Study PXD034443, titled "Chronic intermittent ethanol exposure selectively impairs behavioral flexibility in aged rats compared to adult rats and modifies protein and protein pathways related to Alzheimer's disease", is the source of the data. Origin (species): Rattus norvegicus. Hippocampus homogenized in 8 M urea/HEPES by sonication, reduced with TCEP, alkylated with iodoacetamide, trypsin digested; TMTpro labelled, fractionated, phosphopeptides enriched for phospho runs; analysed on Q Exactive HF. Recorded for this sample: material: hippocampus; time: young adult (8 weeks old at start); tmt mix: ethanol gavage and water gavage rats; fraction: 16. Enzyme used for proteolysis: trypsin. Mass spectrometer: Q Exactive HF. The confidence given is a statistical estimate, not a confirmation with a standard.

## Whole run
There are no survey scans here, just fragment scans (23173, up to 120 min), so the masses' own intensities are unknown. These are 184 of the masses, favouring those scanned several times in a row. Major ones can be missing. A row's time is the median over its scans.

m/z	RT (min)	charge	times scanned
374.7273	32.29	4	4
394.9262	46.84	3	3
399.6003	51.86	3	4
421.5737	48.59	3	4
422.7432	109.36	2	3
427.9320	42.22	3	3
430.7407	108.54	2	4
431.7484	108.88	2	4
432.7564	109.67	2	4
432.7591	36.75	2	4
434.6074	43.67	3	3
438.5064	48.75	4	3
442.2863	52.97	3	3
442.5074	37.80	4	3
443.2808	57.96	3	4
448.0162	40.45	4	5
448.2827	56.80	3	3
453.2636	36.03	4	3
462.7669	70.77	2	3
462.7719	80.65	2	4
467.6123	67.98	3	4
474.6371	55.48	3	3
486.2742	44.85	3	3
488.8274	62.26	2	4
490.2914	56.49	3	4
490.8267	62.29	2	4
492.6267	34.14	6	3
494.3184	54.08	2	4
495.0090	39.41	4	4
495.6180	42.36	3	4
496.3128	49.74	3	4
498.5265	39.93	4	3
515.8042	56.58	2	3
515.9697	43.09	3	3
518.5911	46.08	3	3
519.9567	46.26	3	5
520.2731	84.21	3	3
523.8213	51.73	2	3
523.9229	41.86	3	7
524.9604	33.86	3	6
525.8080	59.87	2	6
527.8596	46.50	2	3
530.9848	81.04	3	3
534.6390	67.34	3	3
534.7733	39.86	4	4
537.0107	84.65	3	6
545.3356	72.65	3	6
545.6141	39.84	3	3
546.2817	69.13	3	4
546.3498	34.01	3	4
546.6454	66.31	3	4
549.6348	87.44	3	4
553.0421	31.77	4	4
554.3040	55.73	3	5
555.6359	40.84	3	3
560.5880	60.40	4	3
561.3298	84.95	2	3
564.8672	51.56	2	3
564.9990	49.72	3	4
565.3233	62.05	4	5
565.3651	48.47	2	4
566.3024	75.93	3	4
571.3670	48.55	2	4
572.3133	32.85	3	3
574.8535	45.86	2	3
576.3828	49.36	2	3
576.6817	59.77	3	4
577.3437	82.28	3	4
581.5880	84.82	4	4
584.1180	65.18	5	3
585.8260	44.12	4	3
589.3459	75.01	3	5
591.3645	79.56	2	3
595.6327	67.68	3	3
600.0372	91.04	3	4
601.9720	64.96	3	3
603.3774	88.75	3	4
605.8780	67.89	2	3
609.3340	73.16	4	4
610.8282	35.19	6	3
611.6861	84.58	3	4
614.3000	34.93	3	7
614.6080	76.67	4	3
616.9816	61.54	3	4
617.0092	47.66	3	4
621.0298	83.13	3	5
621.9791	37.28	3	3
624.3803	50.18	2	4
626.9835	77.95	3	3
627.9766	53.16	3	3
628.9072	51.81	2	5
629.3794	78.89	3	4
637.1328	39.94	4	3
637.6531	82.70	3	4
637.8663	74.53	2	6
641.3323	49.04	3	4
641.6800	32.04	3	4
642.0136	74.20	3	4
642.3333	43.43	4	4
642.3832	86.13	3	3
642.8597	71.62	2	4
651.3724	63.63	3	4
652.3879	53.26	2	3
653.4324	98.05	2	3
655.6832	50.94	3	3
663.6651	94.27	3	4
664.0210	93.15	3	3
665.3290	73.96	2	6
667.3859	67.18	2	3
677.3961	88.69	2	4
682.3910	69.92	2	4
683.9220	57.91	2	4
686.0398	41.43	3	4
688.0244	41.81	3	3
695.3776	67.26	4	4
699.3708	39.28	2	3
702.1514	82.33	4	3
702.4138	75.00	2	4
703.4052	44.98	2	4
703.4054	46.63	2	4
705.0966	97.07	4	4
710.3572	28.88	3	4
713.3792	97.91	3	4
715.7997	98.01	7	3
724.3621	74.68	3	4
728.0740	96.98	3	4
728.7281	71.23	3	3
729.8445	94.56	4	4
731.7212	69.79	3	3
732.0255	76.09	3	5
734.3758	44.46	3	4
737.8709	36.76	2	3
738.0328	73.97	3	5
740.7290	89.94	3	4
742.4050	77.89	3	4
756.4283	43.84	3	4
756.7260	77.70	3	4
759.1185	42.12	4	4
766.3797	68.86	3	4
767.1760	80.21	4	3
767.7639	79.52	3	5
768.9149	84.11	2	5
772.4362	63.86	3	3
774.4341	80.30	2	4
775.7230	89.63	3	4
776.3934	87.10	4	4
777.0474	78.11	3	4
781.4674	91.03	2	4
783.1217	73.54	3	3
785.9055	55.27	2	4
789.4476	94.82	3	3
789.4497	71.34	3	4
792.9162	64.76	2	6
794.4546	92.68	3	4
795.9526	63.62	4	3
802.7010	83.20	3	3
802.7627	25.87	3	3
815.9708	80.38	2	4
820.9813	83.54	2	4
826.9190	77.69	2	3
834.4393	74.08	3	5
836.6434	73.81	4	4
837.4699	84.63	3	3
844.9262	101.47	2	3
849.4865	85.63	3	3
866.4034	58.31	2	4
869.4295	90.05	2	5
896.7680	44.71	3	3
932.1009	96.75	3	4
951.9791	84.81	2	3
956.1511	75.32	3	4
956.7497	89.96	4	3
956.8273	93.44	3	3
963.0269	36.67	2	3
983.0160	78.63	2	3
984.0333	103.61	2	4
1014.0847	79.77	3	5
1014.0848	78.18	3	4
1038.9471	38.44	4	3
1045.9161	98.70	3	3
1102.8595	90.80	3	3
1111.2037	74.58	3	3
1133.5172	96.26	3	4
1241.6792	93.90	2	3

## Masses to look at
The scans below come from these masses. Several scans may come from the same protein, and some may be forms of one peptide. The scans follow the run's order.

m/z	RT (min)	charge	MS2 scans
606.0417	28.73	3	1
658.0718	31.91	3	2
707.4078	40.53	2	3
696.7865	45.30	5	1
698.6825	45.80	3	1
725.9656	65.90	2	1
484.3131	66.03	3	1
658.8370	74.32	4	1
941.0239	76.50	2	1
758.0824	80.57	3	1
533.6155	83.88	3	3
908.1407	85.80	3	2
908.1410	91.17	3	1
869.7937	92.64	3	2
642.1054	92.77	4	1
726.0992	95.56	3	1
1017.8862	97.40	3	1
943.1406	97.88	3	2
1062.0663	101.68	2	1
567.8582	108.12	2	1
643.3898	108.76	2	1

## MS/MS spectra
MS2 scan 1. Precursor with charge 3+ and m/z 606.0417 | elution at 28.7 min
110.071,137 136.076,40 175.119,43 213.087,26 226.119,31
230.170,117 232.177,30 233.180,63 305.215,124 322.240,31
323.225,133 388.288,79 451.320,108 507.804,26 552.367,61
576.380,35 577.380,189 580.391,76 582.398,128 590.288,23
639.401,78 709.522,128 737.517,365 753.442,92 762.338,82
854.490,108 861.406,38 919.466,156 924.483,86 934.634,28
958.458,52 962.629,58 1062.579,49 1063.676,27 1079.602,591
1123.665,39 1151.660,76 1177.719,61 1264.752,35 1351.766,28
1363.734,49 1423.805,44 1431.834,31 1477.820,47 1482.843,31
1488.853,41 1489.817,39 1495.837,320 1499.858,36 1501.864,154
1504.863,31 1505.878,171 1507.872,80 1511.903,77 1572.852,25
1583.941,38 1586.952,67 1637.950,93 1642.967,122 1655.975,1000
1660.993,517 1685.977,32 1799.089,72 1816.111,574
Call: [+304.2071]-K[+304.2071]PQTNSTK[+304.2071] (confidence 0.99)
Source protein: Calcium/calmodulin-dependent protein kinase type II subunit beta (Camk2b, P08413)
Marked peaks: {"1079.602": "y7", "1816.111": "precursor", "737.517": "b1", "709.522": "a1", "305.215": "whole tag", "854.490": "y5", "451.320": "y1", "753.442": "y4", "639.401": "y3", "552.367": "y2", "1177.719": "b5", "962.629": "b3", "1062.579": "y7-NH3", "1264.752": "b6", "934.634": "a3", "1063.676": "b4"}

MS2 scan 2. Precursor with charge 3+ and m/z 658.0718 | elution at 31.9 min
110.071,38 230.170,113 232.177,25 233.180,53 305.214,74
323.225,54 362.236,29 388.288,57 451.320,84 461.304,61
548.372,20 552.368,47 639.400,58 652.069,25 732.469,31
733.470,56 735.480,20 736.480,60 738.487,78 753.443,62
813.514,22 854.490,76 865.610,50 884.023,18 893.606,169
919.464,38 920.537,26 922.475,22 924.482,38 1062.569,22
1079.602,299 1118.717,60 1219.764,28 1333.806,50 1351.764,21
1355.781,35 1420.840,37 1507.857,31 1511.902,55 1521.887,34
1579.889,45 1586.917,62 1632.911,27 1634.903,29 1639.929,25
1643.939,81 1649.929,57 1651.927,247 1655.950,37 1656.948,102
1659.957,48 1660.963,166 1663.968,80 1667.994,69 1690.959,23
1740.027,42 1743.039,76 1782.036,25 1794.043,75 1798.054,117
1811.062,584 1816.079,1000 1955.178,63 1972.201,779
Compared with scan 1, this peptide measures about 156.09 Da heavier. Recurring here: scan 1's y1, y2, y3, y4, y5 and y7. Shifted by that mass: that scan's b1 to 893.606 (b3 here), b3 to 1118.717 (b5 here), b4 to 1219.764 (b6 here), b5 to 1333.806 (b7 here), b6 to 1420.840 (b8 here).
Call: [+304.2071]-GVK[+304.2071]PQTNSTK[+304.2071] (confidence 0.99)
Source protein: Calcium/calmodulin-dependent protein kinase type II subunit beta (Camk2b, P08413)
Marked peaks: {"1972.201": "precursor", "1079.602": "y7", "893.606": "b3", "451.320": "y1", "854.490": "y5", "305.214": "whole tag", "753.443": "y4", "461.304": "b2", "1118.717": "b5", "639.400": "y3", "1511.902": "y8", "865.610": "a3", "1333.806": "b7", "552.368": "y2", "1420.840": "b8", "1521.887": "b9", "362.236": "b1", "1219.764": "b6", "652.069": "precursor-H2O 3+", "1062.569": "y7-NH3"}

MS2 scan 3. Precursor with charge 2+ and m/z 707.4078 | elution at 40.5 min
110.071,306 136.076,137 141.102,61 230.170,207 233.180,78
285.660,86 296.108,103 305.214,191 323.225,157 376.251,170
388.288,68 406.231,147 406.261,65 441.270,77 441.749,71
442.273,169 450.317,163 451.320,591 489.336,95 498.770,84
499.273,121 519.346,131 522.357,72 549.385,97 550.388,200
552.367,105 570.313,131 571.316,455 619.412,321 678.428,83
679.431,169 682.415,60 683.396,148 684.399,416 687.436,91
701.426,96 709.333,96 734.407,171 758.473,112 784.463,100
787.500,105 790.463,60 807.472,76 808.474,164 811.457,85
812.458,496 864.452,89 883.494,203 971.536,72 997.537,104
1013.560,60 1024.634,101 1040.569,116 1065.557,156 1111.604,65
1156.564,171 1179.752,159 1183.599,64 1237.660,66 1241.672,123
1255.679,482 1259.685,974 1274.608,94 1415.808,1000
Call: [+304.2071]-TLEDEAK[+304.2071] (confidence 0.35) / [+304.2071]-ALEDETK[+304.2071] (confidence 0.25)
Source protein: Myosin-9 (Myh9, Q62812), if the peptide is right
Marked peaks, assuming the first: {"451.320": "y1", "305.214": "whole tag", "519.346": "b2", "522.357": "y2", "406.261": "b1"}

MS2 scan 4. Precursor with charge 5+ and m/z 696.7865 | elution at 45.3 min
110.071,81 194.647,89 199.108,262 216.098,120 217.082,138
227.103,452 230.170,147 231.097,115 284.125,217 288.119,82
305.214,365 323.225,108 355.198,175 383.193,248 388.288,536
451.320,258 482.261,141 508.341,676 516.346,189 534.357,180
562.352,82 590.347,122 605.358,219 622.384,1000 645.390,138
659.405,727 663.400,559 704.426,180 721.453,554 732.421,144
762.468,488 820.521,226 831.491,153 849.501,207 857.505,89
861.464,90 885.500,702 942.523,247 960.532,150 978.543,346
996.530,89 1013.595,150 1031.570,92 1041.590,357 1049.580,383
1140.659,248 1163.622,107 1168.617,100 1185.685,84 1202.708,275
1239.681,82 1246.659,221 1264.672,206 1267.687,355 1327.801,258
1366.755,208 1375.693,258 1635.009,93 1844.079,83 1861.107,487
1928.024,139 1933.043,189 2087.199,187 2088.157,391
Call: K[+304.2071]TEVSEANTEPEPEK[+304.2071]PEGVVVNGK[+304.2071] (confidence 0.90) / [+304.2071]-KTEVSEANTEPEPEK[+304.2071]PEGVVVNGK[+304.2071] (confidence 0.10)
Source protein: Beta-adducin (Add2, Q05764)
Marked peaks, assuming the first: {"622.384": "y3", "659.405": "internal-PEK[+304.2071]", "885.500": "internal-PEPEK[+304.2071]", "508.341": "y2", "663.400": "b3", "721.453": "y4", "762.468": "b4", "1861.107": "y12", "227.103": "internal-EP", "1049.580": "b7", "305.214": "whole tag", "978.543": "b6", "1202.708": "y9", "199.108": "internal-EP-CO", "451.320": "y1", "1375.693": "b10-H2O", "383.193": "internal-PEGV", "942.523": "internal-PEK[+304.2071]PEG", "820.521": "y5", "1246.659": "b9-H2O", "605.358": "y3-NH3", "284.125": "internal-PEG", "849.501": "b5", "1264.672": "b9", "516.346": "b2-H2O", "2087.199": "y14", "534.357": "b2", "704.426": "y4-NH3", "831.491": "b5-H2O", "960.532": "b6-H2O", "482.261": "internal-PEGVV", "645.390": "b3-H2O", "217.082": "internal-SE", "216.098": "internal-NT", "231.097": "internal-TE", "1163.622": "b8", "1635.009": "y10", "1031.570": "b7-H2O", "1185.685": "y9-NH3", "1844.079": "y12-NH3", "288.119": "internal-SEA", "562.352": "internal-EK[+304.2071]"}

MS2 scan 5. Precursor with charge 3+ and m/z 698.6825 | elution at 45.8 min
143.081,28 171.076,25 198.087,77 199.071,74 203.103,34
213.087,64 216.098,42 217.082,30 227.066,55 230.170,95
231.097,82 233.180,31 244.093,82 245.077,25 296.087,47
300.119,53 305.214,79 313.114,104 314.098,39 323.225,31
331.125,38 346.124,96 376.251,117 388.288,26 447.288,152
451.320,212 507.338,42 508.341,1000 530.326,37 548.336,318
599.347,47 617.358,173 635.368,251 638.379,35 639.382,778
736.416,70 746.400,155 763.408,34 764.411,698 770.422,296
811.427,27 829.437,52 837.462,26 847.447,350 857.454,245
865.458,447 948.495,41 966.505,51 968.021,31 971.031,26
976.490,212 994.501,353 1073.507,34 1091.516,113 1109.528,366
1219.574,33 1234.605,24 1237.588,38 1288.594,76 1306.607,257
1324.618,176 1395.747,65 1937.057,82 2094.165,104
Call: [+304.2071]-AATSETEDQSMMGK[+304.2071] (confidence 0.99)
Source protein: Potassium voltage-gated channel subfamily KQT member 3 (Kcnq3, O88944)
Marked peaks: {"508.341": "y2", "639.382": "y3", "764.411": "b5", "865.458": "b6", "1109.528": "b8", "994.501": "b7", "847.447": "b6-H2O", "548.336": "b3", "770.422": "y4", "1306.607": "b10-H2O", "635.368": "b4", "857.454": "y5", "976.490": "b7-H2O", "451.320": "y1", "1324.618": "b10", "617.358": "b4-H2O", "746.400": "b5-H2O", "447.288": "b2", "376.251": "b1", "1091.516": "b8-H2O", "313.114": "internal-DQS-H2O", "346.124": "internal-TED", "244.093": "internal-DQ", "231.097": "internal-ET", "305.214": "whole tag", "198.087": "internal-QS-H2O", "199.071": "internal-SE-H2O", "736.416": "a5", "213.087": "internal-ET-H2O", "227.066": "internal-ED-H2O", "966.505": "a7", "216.098": "internal-QS", "331.125": "internal-DQS", "1237.588": "b9", "530.326": "b3-H2O", "203.103": "internal-ET-CO", "1219.574": "b9-H2O", "217.082": "internal-SE", "837.462": "a6", "245.077": "internal-ED"}

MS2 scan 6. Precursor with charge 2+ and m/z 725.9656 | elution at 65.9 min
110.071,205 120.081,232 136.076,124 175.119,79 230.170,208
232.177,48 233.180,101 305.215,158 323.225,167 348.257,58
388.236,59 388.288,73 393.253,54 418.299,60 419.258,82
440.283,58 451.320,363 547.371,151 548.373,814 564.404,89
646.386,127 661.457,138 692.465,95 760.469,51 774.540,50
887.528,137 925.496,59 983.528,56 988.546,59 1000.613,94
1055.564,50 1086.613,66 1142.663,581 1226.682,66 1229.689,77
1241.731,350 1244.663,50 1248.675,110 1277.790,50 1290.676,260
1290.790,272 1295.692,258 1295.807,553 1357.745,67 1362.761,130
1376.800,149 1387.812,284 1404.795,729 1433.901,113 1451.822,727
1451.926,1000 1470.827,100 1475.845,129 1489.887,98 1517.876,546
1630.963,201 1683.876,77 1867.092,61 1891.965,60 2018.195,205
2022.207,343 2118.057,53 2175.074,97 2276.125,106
Call: [+304.2071]-NLNIQLK[+304.2071] (confidence 0.75) / [+304.2071]-NNLQIIK[+304.2071] (confidence 0.10)
Source protein: Phosphatidylinositol glycan anchor biosynthesis, class T (Pigt, A0A8I6GIH3), if the peptide is right
Marked peaks, assuming the first: {"451.320": "y1", "305.215": "whole tag", "887.528": "b5", "646.386": "b3", "692.465": "y3", "1000.613": "b6", "564.404": "y2", "419.258": "b1"}

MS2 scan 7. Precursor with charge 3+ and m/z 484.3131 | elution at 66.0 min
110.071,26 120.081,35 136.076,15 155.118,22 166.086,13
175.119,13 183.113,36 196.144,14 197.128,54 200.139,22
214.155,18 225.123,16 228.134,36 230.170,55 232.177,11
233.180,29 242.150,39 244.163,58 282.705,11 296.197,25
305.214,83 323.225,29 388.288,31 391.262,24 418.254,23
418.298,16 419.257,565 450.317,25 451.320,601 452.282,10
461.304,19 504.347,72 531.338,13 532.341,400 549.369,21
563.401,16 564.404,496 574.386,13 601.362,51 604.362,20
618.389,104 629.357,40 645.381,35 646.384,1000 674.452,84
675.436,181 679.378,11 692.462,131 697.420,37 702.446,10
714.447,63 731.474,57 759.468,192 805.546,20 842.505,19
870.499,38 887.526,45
Call: [+304.2071]-NLNIQLK[+304.2071] (confidence 0.99)
Source protein: Phosphatidylinositol glycan anchor biosynthesis, class T (Pigt, A0A8I6GIH3)
Marked peaks: {"646.384": "b3", "451.320": "y1", "419.257": "b1", "564.404": "y2", "532.341": "b2", "759.468": "b4", "675.436": "y3-NH3", "692.462": "y3", "618.389": "a3", "674.452": "y3-H2O", "305.214": "whole tag", "504.347": "a2", "731.474": "a4", "887.526": "b5", "629.357": "b3-NH3", "242.150": "internal-IQ", "870.499": "b5-NH3", "228.134": "internal-LN", "391.262": "a1", "200.139": "internal-LN-CO", "805.546": "y4", "214.155": "internal-IQ-CO", "282.705": "y2 2+"}

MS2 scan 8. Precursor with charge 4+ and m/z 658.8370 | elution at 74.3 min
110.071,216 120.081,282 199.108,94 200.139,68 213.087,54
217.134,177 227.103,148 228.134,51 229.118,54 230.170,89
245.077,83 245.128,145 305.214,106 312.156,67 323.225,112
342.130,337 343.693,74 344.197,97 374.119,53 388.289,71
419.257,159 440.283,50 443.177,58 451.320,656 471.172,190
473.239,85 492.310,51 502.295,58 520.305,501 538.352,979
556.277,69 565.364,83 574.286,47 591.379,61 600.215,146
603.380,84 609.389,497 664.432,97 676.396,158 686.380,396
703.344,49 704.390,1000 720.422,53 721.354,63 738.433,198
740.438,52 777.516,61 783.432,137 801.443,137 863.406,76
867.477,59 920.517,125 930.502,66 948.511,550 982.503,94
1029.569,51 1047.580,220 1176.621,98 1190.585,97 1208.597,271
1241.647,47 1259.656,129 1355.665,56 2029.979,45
Call: [+304.2071]-NTPSPFVETFPEDEEASK[+304.2071] (confidence 0.99)
Source protein: Glutamate--cysteine ligase catalytic subunit (Gclc, P19468)
Marked peaks: {"704.390": "b4", "538.352": "y2", "451.320": "y1", "948.511": "b6", "520.305": "b2", "609.389": "y3", "686.380": "b4-H2O", "342.130": "internal-PED", "120.081": "imm F", "1208.597": "y8", "1047.580": "b7", "738.433": "y4", "471.172": "internal-PEDE", "217.134": "internal-PF-CO", "419.257": "b1", "676.396": "a4", "227.103": "internal-PE", "600.215": "internal-PEDEE", "245.128": "internal-PF", "801.443": "b5", "783.432": "b5-H2O", "1259.656": "b9-H2O", "920.517": "a6", "305.214": "whole tag", "1176.621": "b8", "344.197": "internal-PFV", "1190.585": "y8-H2O", "982.503": "y6", "199.108": "internal-TP", "473.239": "internal-PFVE", "245.077": "internal-ED", "556.277": "y7 2+", "930.502": "b6-H2O", "721.354": "internal-PFVETF", "591.379": "y3-H2O", "867.477": "y5", "502.295": "b2-H2O", "1355.665": "y9", "229.118": "internal-VE", "374.119": "internal-EDE", "720.422": "y4-H2O", "1029.569": "b7-H2O", "492.310": "a2", "574.286": "internal-PFVET"}

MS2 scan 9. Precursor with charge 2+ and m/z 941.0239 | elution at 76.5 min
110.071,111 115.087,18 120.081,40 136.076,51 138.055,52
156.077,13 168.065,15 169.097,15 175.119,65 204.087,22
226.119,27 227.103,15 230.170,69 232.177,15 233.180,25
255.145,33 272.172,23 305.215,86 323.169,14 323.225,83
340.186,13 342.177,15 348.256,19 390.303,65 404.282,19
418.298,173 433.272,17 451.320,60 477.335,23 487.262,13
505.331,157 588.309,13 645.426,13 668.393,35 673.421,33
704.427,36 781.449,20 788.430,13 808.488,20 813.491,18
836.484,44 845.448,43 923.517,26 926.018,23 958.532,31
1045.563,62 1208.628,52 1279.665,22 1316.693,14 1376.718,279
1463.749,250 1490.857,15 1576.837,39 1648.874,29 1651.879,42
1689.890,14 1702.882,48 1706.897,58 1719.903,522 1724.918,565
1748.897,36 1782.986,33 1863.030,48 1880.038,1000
Call: [+304.2071]-LSPAYSLGSLTGASPR (confidence 0.99)
Source protein: Pleckstrin homology-like domain family B member 1 (Phldb1, Q63312)
Marked peaks: {"1376.718": "y14", "1463.749": "y15", "418.298": "b1", "505.331": "b2", "305.215": "whole tag", "390.303": "a1", "175.119": "y1", "1045.563": "y11", "1208.628": "y12", "136.076": "imm Y", "836.484": "b5", "845.448": "y9", "255.145": "y2-NH3", "673.421": "b4", "958.532": "y10", "923.517": "b6", "272.172": "y2", "477.335": "a2", "1279.665": "y13", "808.488": "a5", "342.177": "y3-NH3", "788.430": "y8", "487.262": "y5", "588.309": "y6", "645.426": "a4"}

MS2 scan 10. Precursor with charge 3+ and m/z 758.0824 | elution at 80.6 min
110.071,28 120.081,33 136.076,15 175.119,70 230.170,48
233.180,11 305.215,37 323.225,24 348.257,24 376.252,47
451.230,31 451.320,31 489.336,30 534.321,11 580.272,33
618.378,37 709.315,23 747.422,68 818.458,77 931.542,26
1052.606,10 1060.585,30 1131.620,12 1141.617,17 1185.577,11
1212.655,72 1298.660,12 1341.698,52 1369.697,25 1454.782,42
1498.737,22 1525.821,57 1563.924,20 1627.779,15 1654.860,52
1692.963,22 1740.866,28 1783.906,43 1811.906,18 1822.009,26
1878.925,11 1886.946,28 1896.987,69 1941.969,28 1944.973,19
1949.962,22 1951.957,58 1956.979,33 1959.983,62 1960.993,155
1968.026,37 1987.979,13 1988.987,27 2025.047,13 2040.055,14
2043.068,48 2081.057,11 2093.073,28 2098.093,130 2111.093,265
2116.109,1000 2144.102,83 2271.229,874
Call: [+304.2071]-ALEEALEAK[+304.2071]EEFER (confidence 0.99)
Source protein: Myosin-10 (Myh10, Q9JLT0)
Marked peaks: {"818.458": "b5", "1212.655": "y7", "175.119": "y1", "1896.987": "y13", "747.422": "b4", "1525.821": "y10", "1341.698": "y8", "1654.860": "y11", "376.252": "b1", "1783.906": "y12", "1454.782": "y9", "618.378": "b3", "305.215": "whole tag", "120.081": "imm F", "580.272": "y4", "451.230": "y3", "1060.585": "b7", "489.336": "b2", "931.542": "b6", "1822.009": "b11", "348.257": "a1", "709.315": "y5", "1692.963": "b10", "1563.924": "b9", "1141.617": "y6", "1131.620": "b8"}

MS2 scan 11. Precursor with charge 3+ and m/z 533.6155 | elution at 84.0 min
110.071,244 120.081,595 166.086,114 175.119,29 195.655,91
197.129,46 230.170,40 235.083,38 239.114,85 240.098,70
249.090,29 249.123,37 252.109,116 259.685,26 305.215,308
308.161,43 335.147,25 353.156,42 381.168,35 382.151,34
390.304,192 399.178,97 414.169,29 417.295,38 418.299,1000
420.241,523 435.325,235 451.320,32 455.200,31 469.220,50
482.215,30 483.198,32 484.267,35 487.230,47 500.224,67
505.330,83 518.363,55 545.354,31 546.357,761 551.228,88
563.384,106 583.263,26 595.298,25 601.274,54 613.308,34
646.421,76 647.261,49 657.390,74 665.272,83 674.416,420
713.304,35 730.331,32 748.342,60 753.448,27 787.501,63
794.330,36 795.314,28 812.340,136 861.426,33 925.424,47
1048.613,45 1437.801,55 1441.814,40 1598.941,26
Call: [+304.2071]-LQQLFNHTM[+15.9949]F (confidence 0.99)
Source protein: Myosin-10 (Myh10, Q9JLT0) (or a close relative)
Marked peaks: {"418.299": "b1", "546.357": "b2", "120.081": "imm F", "674.416": "b3", "305.215": "whole tag", "110.071": "imm H", "390.304": "a1", "812.340": "y6", "252.109": "internal-NH", "166.086": "y1", "399.178": "internal-FNH", "551.228": "y4", "239.114": "internal-HT", "665.272": "y5", "646.421": "a3", "657.390": "b3-NH3", "500.224": "internal-FNHT", "787.501": "b4", "748.342": "y6-CH4SO", "518.363": "a2", "601.274": "y5-CH4SO", "647.261": "y5-H2O", "925.424": "y7", "487.230": "y4-CH4SO", "1048.613": "b6", "353.156": "internal-NHT", "249.123": "y2-CH4SO", "794.330": "y6-H2O", "861.426": "y7-CH4SO", "414.169": "y3", "249.090": "internal-TM[+15.9949]", "795.314": "y6-NH3", "335.147": "internal-NHT-H2O"}

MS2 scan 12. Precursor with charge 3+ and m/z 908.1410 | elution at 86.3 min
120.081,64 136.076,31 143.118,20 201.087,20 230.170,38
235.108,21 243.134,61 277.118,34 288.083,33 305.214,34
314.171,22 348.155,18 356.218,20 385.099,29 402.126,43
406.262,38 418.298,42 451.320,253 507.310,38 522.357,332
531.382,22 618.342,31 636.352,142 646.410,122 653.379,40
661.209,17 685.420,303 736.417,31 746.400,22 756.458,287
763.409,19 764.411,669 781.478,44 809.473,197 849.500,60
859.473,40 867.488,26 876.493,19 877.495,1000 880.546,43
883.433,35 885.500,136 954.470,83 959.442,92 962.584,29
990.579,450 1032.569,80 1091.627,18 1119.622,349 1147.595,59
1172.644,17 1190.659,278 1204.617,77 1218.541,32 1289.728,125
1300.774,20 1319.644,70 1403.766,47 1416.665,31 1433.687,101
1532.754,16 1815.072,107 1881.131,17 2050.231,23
Call: [+304.2071]-TTEQLIEAVNN[+0.9840]GDFEAYAK[+304.2071] (confidence 0.99)
Source protein: Calcium/calmodulin-dependent protein kinase type II subunit beta (Camk2b, P08413)
Marked peaks: {"877.495": "b5", "764.411": "b4", "990.579": "b6", "1119.622": "b7", "522.357": "y2", "685.420": "y3", "756.458": "y4", "1190.659": "b8", "451.320": "y1", "636.352": "b3", "885.500": "y5", "1289.728": "b9", "1433.687": "y10", "1032.569": "y6", "1204.617": "y8", "1319.644": "y9", "120.081": "imm F", "243.134": "internal-IE", "849.500": "a5", "1147.595": "y7", "1403.766": "b10", "402.126": "internal-NN[+0.9840]GD", "507.310": "b2", "406.262": "b1", "305.214": "whole tag", "277.118": "internal-FE", "288.083": "internal-N[+0.9840]GD", "136.076": "imm Y", "618.342": "b3-H2O", "736.417": "a4", "1416.665": "y10-NH3", "962.584": "a6", "867.488": "y5-H2O", "314.171": "internal-IEA", "746.400": "b4-H2O", "235.108": "internal-AY", "201.087": "internal-EA", "356.218": "internal-LIE", "348.155": "internal-FEA", "1091.627": "a7", "1172.644": "b8-H2O", "1532.754": "y11"}

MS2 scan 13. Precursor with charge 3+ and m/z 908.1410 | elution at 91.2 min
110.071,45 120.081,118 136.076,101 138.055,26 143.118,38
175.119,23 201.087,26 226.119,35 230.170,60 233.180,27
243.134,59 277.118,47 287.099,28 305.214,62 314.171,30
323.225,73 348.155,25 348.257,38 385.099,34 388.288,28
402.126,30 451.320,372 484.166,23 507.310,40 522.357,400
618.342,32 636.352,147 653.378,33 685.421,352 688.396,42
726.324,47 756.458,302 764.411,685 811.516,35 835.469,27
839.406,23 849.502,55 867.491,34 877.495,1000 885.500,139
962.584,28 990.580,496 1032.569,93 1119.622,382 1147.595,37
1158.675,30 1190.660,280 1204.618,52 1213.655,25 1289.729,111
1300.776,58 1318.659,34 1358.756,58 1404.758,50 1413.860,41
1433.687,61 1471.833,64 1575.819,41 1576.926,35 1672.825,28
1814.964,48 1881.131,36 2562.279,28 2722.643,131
The same precursor as scan 12, but 5 min later. A modification may sit on another residue here, which would move the fragments between the two sites. The peaks in common include that scan's y2, y3, y4, y5, y6, y7, y8 and y10.
Call: [+304.2071]-TTEQLIEAVN[+0.9840]NGDFEAYAK[+304.2071] (confidence 0.95)
Source protein: Calcium/calmodulin-dependent protein kinase type II subunit beta (Camk2b, P08413)
Marked peaks: {"877.495": "b5", "764.411": "b4", "990.580": "b6", "522.357": "y2", "1119.622": "b7", "451.320": "y1", "685.421": "y3", "756.458": "y4", "1190.660": "b8", "636.352": "b3", "885.500": "y5", "120.081": "imm F", "1289.729": "b9", "136.076": "imm Y", "1032.569": "y6", "305.214": "whole tag", "1433.687": "y10", "243.134": "internal-IE", "849.502": "a5", "1204.618": "y8", "1404.758": "b10", "277.118": "internal-FE", "1575.819": "b12", "507.310": "b2", "1147.595": "y7", "867.491": "y5-H2O", "1318.659": "y9", "618.342": "b3-H2O", "402.126": "internal-N[+0.9840]NGD", "314.171": "internal-IEA", "287.099": "internal-N[+0.9840]NG", "962.584": "a6", "1672.825": "b13-H2O", "201.087": "internal-EA", "348.155": "internal-FEA"}

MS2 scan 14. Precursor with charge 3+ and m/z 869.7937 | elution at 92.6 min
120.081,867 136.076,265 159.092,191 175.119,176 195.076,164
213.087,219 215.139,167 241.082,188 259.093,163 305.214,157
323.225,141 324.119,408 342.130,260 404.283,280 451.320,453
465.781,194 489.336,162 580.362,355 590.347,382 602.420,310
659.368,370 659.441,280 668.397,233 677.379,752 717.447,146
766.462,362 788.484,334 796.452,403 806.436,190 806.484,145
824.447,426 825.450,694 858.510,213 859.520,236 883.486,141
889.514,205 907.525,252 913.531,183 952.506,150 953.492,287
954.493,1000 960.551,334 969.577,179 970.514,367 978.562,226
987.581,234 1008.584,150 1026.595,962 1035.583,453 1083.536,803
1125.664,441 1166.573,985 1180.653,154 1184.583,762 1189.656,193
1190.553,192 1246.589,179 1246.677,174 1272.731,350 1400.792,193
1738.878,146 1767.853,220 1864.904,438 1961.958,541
Call: [+304.2071]-SLYQSSPLFGM[+15.9949]YFSVEK[+304.2071] (confidence 0.50) / [+304.2071]-SIYQSSPLFGM[+15.9949]YFSVEK[+304.2071] (confidence 0.50)
Source protein: Mitochondrial amidoxime reducing component 2 (Mtarc2, O88994)
Marked peaks, assuming the first: {"120.081": "imm F", "451.320": "y1", "796.452": "b4", "970.514": "b6", "766.462": "y4", "580.362": "y2", "953.492": "b6-NH3", "136.076": "imm Y", "668.397": "b3", "913.531": "y5", "305.214": "whole tag", "1180.653": "b8", "952.506": "b6-H2O", "883.486": "b5"}

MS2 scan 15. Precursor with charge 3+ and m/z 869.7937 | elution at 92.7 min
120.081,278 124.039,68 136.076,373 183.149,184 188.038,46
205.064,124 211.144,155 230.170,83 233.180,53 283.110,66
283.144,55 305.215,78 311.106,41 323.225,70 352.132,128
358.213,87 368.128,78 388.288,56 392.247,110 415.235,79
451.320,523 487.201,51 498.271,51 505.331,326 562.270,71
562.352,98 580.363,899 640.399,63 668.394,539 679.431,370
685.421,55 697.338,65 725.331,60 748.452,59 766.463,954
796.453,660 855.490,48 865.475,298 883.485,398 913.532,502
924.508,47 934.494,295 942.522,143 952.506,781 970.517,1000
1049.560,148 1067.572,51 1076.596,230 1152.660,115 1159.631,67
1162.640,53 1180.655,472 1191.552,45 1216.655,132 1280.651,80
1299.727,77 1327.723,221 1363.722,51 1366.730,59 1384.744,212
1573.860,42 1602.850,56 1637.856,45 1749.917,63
Call: [+304.2071]-SLYQSSPLFGM[+15.9949]YFSVEK[+304.2071] (confidence 0.50) / [+304.2071]-SIYQSSPLFGM[+15.9949]YFSVEK[+304.2071] (confidence 0.50)
Source protein: Mitochondrial amidoxime reducing component 2 (Mtarc2, O88994)
Marked peaks, assuming the first: {"970.517": "b6", "766.463": "y4", "580.363": "y2", "952.506": "b6-H2O", "796.453": "b4", "668.394": "b3", "451.320": "y1", "913.532": "y5", "1180.655": "b8", "883.485": "b5", "136.076": "imm Y", "679.431": "y3", "505.331": "b2", "865.475": "b5-H2O", "120.081": "imm F", "1076.596": "y6", "1327.723": "b9", "1384.744": "b10", "183.149": "internal-PL-CO", "211.144": "internal-PL", "1049.560": "b7-H2O", "942.522": "a6", "1216.655": "y8-CH4SO", "352.132": "internal-FGM[+15.9949]", "205.064": "internal-GM[+15.9949]", "1152.660": "a8", "392.247": "b1", "562.352": "y2-H2O", "358.213": "internal-PLF", "1280.651": "y8", "415.235": "internal-PLFG", "305.215": "whole tag", "368.128": "internal-GM[+15.9949]Y", "1299.727": "a9", "562.270": "internal-PLFGM[+15.9949]", "1159.631": "y7-CH4SO", "283.110": "internal-M[+15.9949]Y-CO", "640.399": "a3", "725.331": "internal-PLFGM[+15.9949]Y", "748.452": "y4-H2O", "1366.730": "b10-H2O", "1162.640": "b8-H2O", "1067.572": "b7", "1363.722": "y9-CH4SO", "855.490": "a5", "1637.856": "y11", "1573.860": "y11-CH4SO", "311.106": "internal-M[+15.9949]Y"}

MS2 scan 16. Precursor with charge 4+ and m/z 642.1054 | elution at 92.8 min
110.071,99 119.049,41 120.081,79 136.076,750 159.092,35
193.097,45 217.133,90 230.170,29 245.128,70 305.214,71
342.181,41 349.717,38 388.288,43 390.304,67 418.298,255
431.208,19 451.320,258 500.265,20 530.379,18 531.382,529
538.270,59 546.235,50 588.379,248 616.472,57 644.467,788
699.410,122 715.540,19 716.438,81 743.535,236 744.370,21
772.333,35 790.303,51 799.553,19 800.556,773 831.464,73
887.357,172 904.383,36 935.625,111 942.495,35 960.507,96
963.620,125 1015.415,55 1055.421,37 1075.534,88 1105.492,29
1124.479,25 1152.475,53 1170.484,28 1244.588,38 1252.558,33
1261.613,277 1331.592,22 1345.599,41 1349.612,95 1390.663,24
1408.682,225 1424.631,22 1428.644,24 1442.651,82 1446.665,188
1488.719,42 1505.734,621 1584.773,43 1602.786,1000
Call: [+304.2071]-ILLVGYPPFWDEDQHK[+304.2071] (confidence 0.99)
Source protein: Calcium/calmodulin-dependent protein kinase type II subunit beta (Camk2b, P08413) (or a close relative)
Marked peaks: {"1602.786": "y10", "644.467": "b3", "800.556": "b5", "136.076": "imm Y", "1505.734": "y9", "531.382": "b2", "1261.613": "y7", "451.320": "y1", "418.298": "b1", "588.379": "y2", "743.535": "b4", "1408.682": "y8", "963.620": "b6", "699.410": "y3-NH3", "935.625": "a6", "110.071": "imm H", "960.507": "y5", "217.133": "internal-PF-CO", "1075.534": "y6", "716.438": "y3", "120.081": "imm F", "831.464": "y4", "305.214": "whole tag", "245.128": "internal-PF", "390.304": "a1", "538.270": "y6 2+", "616.472": "a3", "790.303": "internal-PFWDED", "546.235": "internal-PFWD", "1584.773": "y10-H2O", "1488.719": "y9-NH3", "342.181": "internal-PPF", "1244.588": "y7-NH3", "942.495": "y5-H2O", "772.333": "internal-PPFWDE", "159.092": "imm W", "1390.663": "y8-H2O", "744.370": "y9-H2O 2+", "715.540": "a4", "431.208": "internal-PFW"}

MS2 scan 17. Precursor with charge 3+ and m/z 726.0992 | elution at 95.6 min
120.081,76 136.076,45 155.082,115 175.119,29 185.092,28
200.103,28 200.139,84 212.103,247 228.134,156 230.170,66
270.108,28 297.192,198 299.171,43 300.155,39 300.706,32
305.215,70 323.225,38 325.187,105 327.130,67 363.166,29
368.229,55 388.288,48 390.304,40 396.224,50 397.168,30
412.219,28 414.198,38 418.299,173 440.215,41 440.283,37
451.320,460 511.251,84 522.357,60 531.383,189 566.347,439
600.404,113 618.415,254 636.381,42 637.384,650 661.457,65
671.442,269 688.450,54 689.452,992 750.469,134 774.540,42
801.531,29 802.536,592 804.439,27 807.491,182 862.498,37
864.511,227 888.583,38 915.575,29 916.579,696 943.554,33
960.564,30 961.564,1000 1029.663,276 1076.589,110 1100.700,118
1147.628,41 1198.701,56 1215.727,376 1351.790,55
Call: [+304.2071]-LLSAINLADPGGLADK[+304.2071] (confidence 0.99)
Source protein: Autophagy related 2A (Atg2a, A0A8I6A310)
Marked peaks: {"961.564": "y7", "689.452": "b4", "916.579": "b6", "637.384": "y3", "802.536": "b5", "451.320": "y1", "566.347": "y2", "1215.727": "b9", "1029.663": "b7", "671.442": "b4-H2O", "618.415": "b3", "212.103": "internal-PGG", "864.511": "y6", "531.383": "b2", "807.491": "y5", "418.299": "b1", "228.134": "internal-IN", "750.469": "y4", "1100.700": "b8", "155.082": "internal-PG", "600.404": "b3-H2O", "1076.589": "y8", "325.187": "internal-PGGL", "200.139": "internal-IN-CO", "511.251": "internal-PGGLAD", "305.215": "whole tag", "327.130": "internal-DPGG", "661.457": "a4", "1198.701": "b9-NH3", "1351.790": "b11-H2O", "396.224": "internal-PGGLA", "299.171": "internal-AIN", "774.540": "a5", "1147.628": "y9", "390.304": "a1", "300.155": "internal-LAD", "414.198": "internal-NLAD", "888.583": "a6", "943.554": "y7-H2O", "270.108": "internal-DPG"}

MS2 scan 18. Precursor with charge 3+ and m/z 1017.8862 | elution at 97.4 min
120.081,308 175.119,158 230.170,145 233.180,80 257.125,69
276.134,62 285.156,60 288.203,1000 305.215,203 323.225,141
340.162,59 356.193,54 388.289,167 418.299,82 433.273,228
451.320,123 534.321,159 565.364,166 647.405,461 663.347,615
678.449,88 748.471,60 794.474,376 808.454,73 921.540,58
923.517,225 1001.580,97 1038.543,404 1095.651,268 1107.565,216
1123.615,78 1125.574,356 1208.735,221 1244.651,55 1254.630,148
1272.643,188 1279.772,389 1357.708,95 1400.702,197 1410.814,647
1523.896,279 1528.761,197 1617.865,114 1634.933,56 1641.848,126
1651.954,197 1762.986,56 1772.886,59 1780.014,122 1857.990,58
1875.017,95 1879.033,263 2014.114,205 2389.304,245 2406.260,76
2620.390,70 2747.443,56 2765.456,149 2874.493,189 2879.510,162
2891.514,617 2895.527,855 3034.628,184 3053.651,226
Call: [+304.2071]-QTLFEDSFQQIMALK[+304.2071]PYDLR (confidence 0.99)
Source protein: NEDD4-like E3 ubiquitin-protein ligase WWP1 (Wwp1, F7FIK1)
Marked peaks: {"288.203": "y2", "1410.814": "y9", "663.347": "y5", "647.405": "b3", "1038.543": "b6", "1279.772": "y8", "794.474": "b4", "1125.574": "b7", "120.081": "imm F", "1523.896": "y10", "1095.651": "y6", "2389.304": "b15", "433.273": "b1", "923.517": "b5", "1208.735": "y7", "1107.565": "b7-H2O", "2014.114": "y14", "305.215": "whole tag", "1400.702": "b9", "1528.761": "b10", "1651.954": "y11", "1272.643": "b8", "534.321": "b2", "175.119": "y1", "1254.630": "b8-H2O", "1641.848": "b11", "1780.014": "y12", "808.454": "internal-K[+304.2071]PYD", "257.125": "internal-QQ", "276.134": "internal-FQ", "748.471": "internal-MALK[+304.2071]", "1772.886": "b12", "1762.986": "y12-NH3", "2747.443": "b18-NH3", "1634.933": "y11-NH3", "1244.651": "a8"}

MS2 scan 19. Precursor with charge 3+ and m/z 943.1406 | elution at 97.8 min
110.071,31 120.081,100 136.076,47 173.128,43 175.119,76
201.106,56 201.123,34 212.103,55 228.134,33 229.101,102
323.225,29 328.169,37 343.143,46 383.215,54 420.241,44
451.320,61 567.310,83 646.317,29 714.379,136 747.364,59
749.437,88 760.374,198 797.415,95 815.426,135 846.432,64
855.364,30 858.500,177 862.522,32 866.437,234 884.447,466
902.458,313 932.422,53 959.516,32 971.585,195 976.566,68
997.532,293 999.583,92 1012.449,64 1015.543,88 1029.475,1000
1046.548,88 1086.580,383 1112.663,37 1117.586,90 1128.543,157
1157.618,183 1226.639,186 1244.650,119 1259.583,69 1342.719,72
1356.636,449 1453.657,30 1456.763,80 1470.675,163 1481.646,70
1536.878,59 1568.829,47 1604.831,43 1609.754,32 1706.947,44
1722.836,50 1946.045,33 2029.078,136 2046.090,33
Call: [+304.2071]-DFFTSLAASINPMVPGDTFEAHR (confidence 0.99)
Source protein: Autophagy related 2A (Atg2a, A0A8I6A310)
Marked peaks: {"1029.475": "y9", "884.447": "b5-H2O", "1356.636": "y12", "1086.580": "b7", "902.458": "b5", "997.532": "b6-H2O", "760.374": "y6", "1226.639": "b9-H2O", "1157.618": "b8", "1470.675": "y13", "1128.543": "y10", "714.379": "b3", "815.426": "b4", "1244.650": "b9", "229.101": "internal-PM", "120.081": "imm F", "797.415": "b4-H2O", "1015.543": "b6", "567.310": "b2", "175.119": "y1", "1259.583": "y11", "1012.449": "y9-NH3", "201.106": "internal-PM-CO", "212.103": "internal-NP", "383.215": "y3", "932.422": "y8", "1568.829": "b12", "343.143": "internal-NPM", "420.241": "b1", "173.128": "internal-SL-CO", "328.169": "internal-PMV", "201.123": "internal-SL", "228.134": "internal-IN", "110.071": "imm H", "1453.657": "y13-NH3"}

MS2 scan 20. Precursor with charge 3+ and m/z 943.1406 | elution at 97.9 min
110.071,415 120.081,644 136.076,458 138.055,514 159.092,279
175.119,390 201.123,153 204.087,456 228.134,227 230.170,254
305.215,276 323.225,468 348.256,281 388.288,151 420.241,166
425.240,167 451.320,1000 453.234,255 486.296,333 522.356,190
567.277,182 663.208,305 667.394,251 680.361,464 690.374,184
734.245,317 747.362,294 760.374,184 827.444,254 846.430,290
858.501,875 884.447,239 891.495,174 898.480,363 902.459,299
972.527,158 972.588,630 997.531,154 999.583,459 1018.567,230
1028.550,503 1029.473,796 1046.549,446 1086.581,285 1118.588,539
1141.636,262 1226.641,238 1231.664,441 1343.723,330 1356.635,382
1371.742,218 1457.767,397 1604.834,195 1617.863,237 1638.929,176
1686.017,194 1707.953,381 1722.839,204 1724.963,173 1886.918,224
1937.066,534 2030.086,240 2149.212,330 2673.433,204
The same precursor as scan 19 and at about the same time. Shared peaks include scan 19's b1, b5, b7, y1, y6, y9 and y12.
Call: [+304.2071]-DFFTSLAASINPMVPGDTFEAHR (confidence 0.90)
Source protein: Autophagy related 2A (Atg2a, A0A8I6A310)
Marked peaks: {"1029.473": "y9", "120.081": "imm F", "110.071": "imm H", "175.119": "y1", "1356.635": "y12", "902.459": "b5", "1086.581": "b7", "305.215": "whole tag", "884.447": "b5-H2O", "1226.641": "b9-H2O", "760.374": "y6", "420.241": "b1", "997.531": "b6-H2O"}

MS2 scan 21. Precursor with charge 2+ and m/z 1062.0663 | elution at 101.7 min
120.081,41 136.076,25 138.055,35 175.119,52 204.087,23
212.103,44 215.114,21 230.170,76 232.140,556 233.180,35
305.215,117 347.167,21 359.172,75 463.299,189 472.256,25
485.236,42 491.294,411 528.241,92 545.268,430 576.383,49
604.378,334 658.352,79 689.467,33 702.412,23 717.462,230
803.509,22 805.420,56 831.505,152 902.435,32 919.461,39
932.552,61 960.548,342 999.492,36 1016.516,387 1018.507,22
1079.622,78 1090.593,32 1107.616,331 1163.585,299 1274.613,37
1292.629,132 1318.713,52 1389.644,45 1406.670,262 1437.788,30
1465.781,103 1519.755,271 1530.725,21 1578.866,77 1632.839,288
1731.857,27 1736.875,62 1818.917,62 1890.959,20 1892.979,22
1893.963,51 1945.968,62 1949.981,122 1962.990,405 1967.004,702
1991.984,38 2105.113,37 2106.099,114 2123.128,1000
Call: [+304.2071]-WLLNEFPNFIPTDGR (confidence 0.99)
Source protein: Contactin-2 (Cntn2, P22063)
Marked peaks: {"2123.128": "precursor", "232.140": "y2", "545.268": "y5", "491.294": "b1", "1016.516": "y9", "960.548": "b5", "604.378": "b2", "1107.616": "b6", "1163.585": "y10", "1632.839": "y14", "1519.755": "y13", "1406.670": "y12", "717.462": "b3", "463.299": "a1", "831.505": "b4", "1292.629": "y11", "305.215": "whole tag", "1465.781": "b9", "528.241": "y5-NH3", "658.352": "y6", "1079.622": "a6", "1578.866": "b10", "359.172": "internal-FPN", "932.552": "a5", "805.420": "y7", "175.119": "y1", "1318.713": "b8", "576.383": "a2", "1389.644": "y12-NH3", "212.103": "internal-PN", "120.081": "imm F", "919.461": "y8", "1274.613": "y11-H2O", "999.492": "y9-NH3", "689.467": "a3", "1090.593": "b6-NH3", "902.435": "y8-NH3", "1437.788": "a9", "472.256": "internal-PNFI", "803.509": "a4", "215.114": "y2-NH3", "347.167": "y3"}

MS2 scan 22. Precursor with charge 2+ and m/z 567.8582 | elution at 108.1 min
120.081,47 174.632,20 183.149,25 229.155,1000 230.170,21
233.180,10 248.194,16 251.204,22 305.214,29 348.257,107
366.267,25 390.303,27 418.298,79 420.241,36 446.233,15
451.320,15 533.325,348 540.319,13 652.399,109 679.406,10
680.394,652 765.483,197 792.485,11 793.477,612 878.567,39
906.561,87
Call: [+304.2071]-LDFLIPL (confidence 0.90)
Source protein: Glutamate--cysteine ligase catalytic subunit (Gclc, P19468)
Marked peaks: {"229.155": "y2", "680.394": "b3", "793.477": "b4", "533.325": "b2", "765.483": "a4", "652.399": "a3", "906.561": "b5", "418.298": "b1", "120.081": "imm F", "878.567": "a5", "305.214": "whole tag", "390.303": "a1"}

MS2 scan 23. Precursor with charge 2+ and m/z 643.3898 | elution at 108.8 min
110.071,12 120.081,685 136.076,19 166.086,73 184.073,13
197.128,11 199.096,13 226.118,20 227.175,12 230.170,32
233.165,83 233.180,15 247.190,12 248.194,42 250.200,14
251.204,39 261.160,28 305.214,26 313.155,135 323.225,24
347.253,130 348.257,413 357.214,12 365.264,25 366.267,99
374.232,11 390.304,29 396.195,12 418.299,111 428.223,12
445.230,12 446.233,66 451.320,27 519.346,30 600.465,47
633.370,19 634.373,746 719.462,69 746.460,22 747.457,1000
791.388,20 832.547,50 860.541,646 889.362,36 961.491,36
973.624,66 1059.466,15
Call: [+304.2071]-ITDIIIFF (confidence 0.99)
Source protein: Myosin-10 (Myh10, Q9JLT0)
Marked peaks: {"747.457": "b4", "634.373": "b3", "120.081": "imm F", "860.541": "b5", "313.155": "y2", "418.299": "b1", "233.165": "internal-IF-CO", "166.086": "y1", "719.462": "a4", "973.624": "b6", "832.547": "a5", "519.346": "b2", "390.304": "a1", "261.160": "internal-IF", "305.214": "whole tag", "227.175": "internal-II"}

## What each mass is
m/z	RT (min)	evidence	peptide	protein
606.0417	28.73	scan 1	[+304.2071]-K[+304.2071]PQTNSTK[+304.2071]	Camk2b
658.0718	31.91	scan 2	[+304.2071]-GVK[+304.2071]PQTNSTK[+304.2071]	Camk2b
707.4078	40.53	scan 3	[+304.2071]-TLEDEAK[+304.2071] (only a guess)	Myh9, if the peptide is right
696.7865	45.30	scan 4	K[+304.2071]TEVSEANTEPEPEK[+304.2071]PEGVVVNGK[+304.2071] (site uncertain)	Add2
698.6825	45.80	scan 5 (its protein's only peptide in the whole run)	[+304.2071]-AATSETEDQSMMGK[+304.2071]	Kcnq3 (rests on one peptide)
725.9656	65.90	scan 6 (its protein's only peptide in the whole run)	[+304.2071]-NLNIQLK[+304.2071] (uncertain)	Pigt, if the peptide is right (rests on one peptide)
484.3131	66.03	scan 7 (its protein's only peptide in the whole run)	[+304.2071]-NLNIQLK[+304.2071]	Pigt (rests on one peptide)
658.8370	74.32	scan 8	[+304.2071]-NTPSPFVETFPEDEEASK[+304.2071]	Gclc
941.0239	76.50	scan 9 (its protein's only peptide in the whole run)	[+304.2071]-LSPAYSLGSLTGASPR	Phldb1 (rests on one peptide)
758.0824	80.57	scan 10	[+304.2071]-ALEEALEAK[+304.2071]EEFER	Myh10
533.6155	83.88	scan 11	[+304.2071]-LQQLFNHTM[+15.9949]F	Myh10 (or a close relative)
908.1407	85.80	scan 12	[+304.2071]-TTEQLIEAVNN[+0.9840]GDFEAYAK[+304.2071]	Camk2b
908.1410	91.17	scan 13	[+304.2071]-TTEQLIEAVN[+0.9840]NGDFEAYAK[+304.2071]	Camk2b
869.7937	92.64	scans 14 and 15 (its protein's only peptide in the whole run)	[+304.2071]-SLYQSSPLFGM[+15.9949]YFSVEK[+304.2071] (I or L uncertain)	Mtarc2 (rests on one peptide)
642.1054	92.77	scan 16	[+304.2071]-ILLVGYPPFWDEDQHK[+304.2071]	Camk2b (or a close relative)
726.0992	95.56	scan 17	[+304.2071]-LLSAINLADPGGLADK[+304.2071]	Atg2a
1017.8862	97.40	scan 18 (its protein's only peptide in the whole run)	[+304.2071]-QTLFEDSFQQIMALK[+304.2071]PYDLR	Wwp1 (rests on one peptide)
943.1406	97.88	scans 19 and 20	[+304.2071]-DFFTSLAASINPMVPGDTFEAHR	Atg2a
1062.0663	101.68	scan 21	[+304.2071]-WLLNEFPNFIPTDGR	Cntn2
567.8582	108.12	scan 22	[+304.2071]-LDFLIPL	Gclc
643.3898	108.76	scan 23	[+304.2071]-ITDIIIFF	Myh10

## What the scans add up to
- Scans 1, 2, 12, 13 and 16: 4 peptides of Calcium/calmodulin-dependent protein kinase type II subunit beta (Camk2b, P08413). These scans cover residues 206-221, 351-360 and 417-435 of its 542 residues. 1 of the peptides could also come from a close relative.
- Scans 8 and 22: 2 peptides of Glutamate--cysteine ligase catalytic subunit (Gclc, P19468). These scans cover residues 212-229 and 457-463 of its 637 residues.
- Scans 10, 11 and 23: 3 peptides of Myosin-10 (Myh10, Q9JLT0). These scans cover residues 483-492, 786-793 and 1491-1504 of its 1976 residues. 1 of the peptides could also come from a close relative.
- Scans 17, 19 and 20: 2 peptides of Autophagy related 2A (Atg2a, A0A8I6A310). These scans cover residues 300-315 and 1607-1629 of its 1944 residues.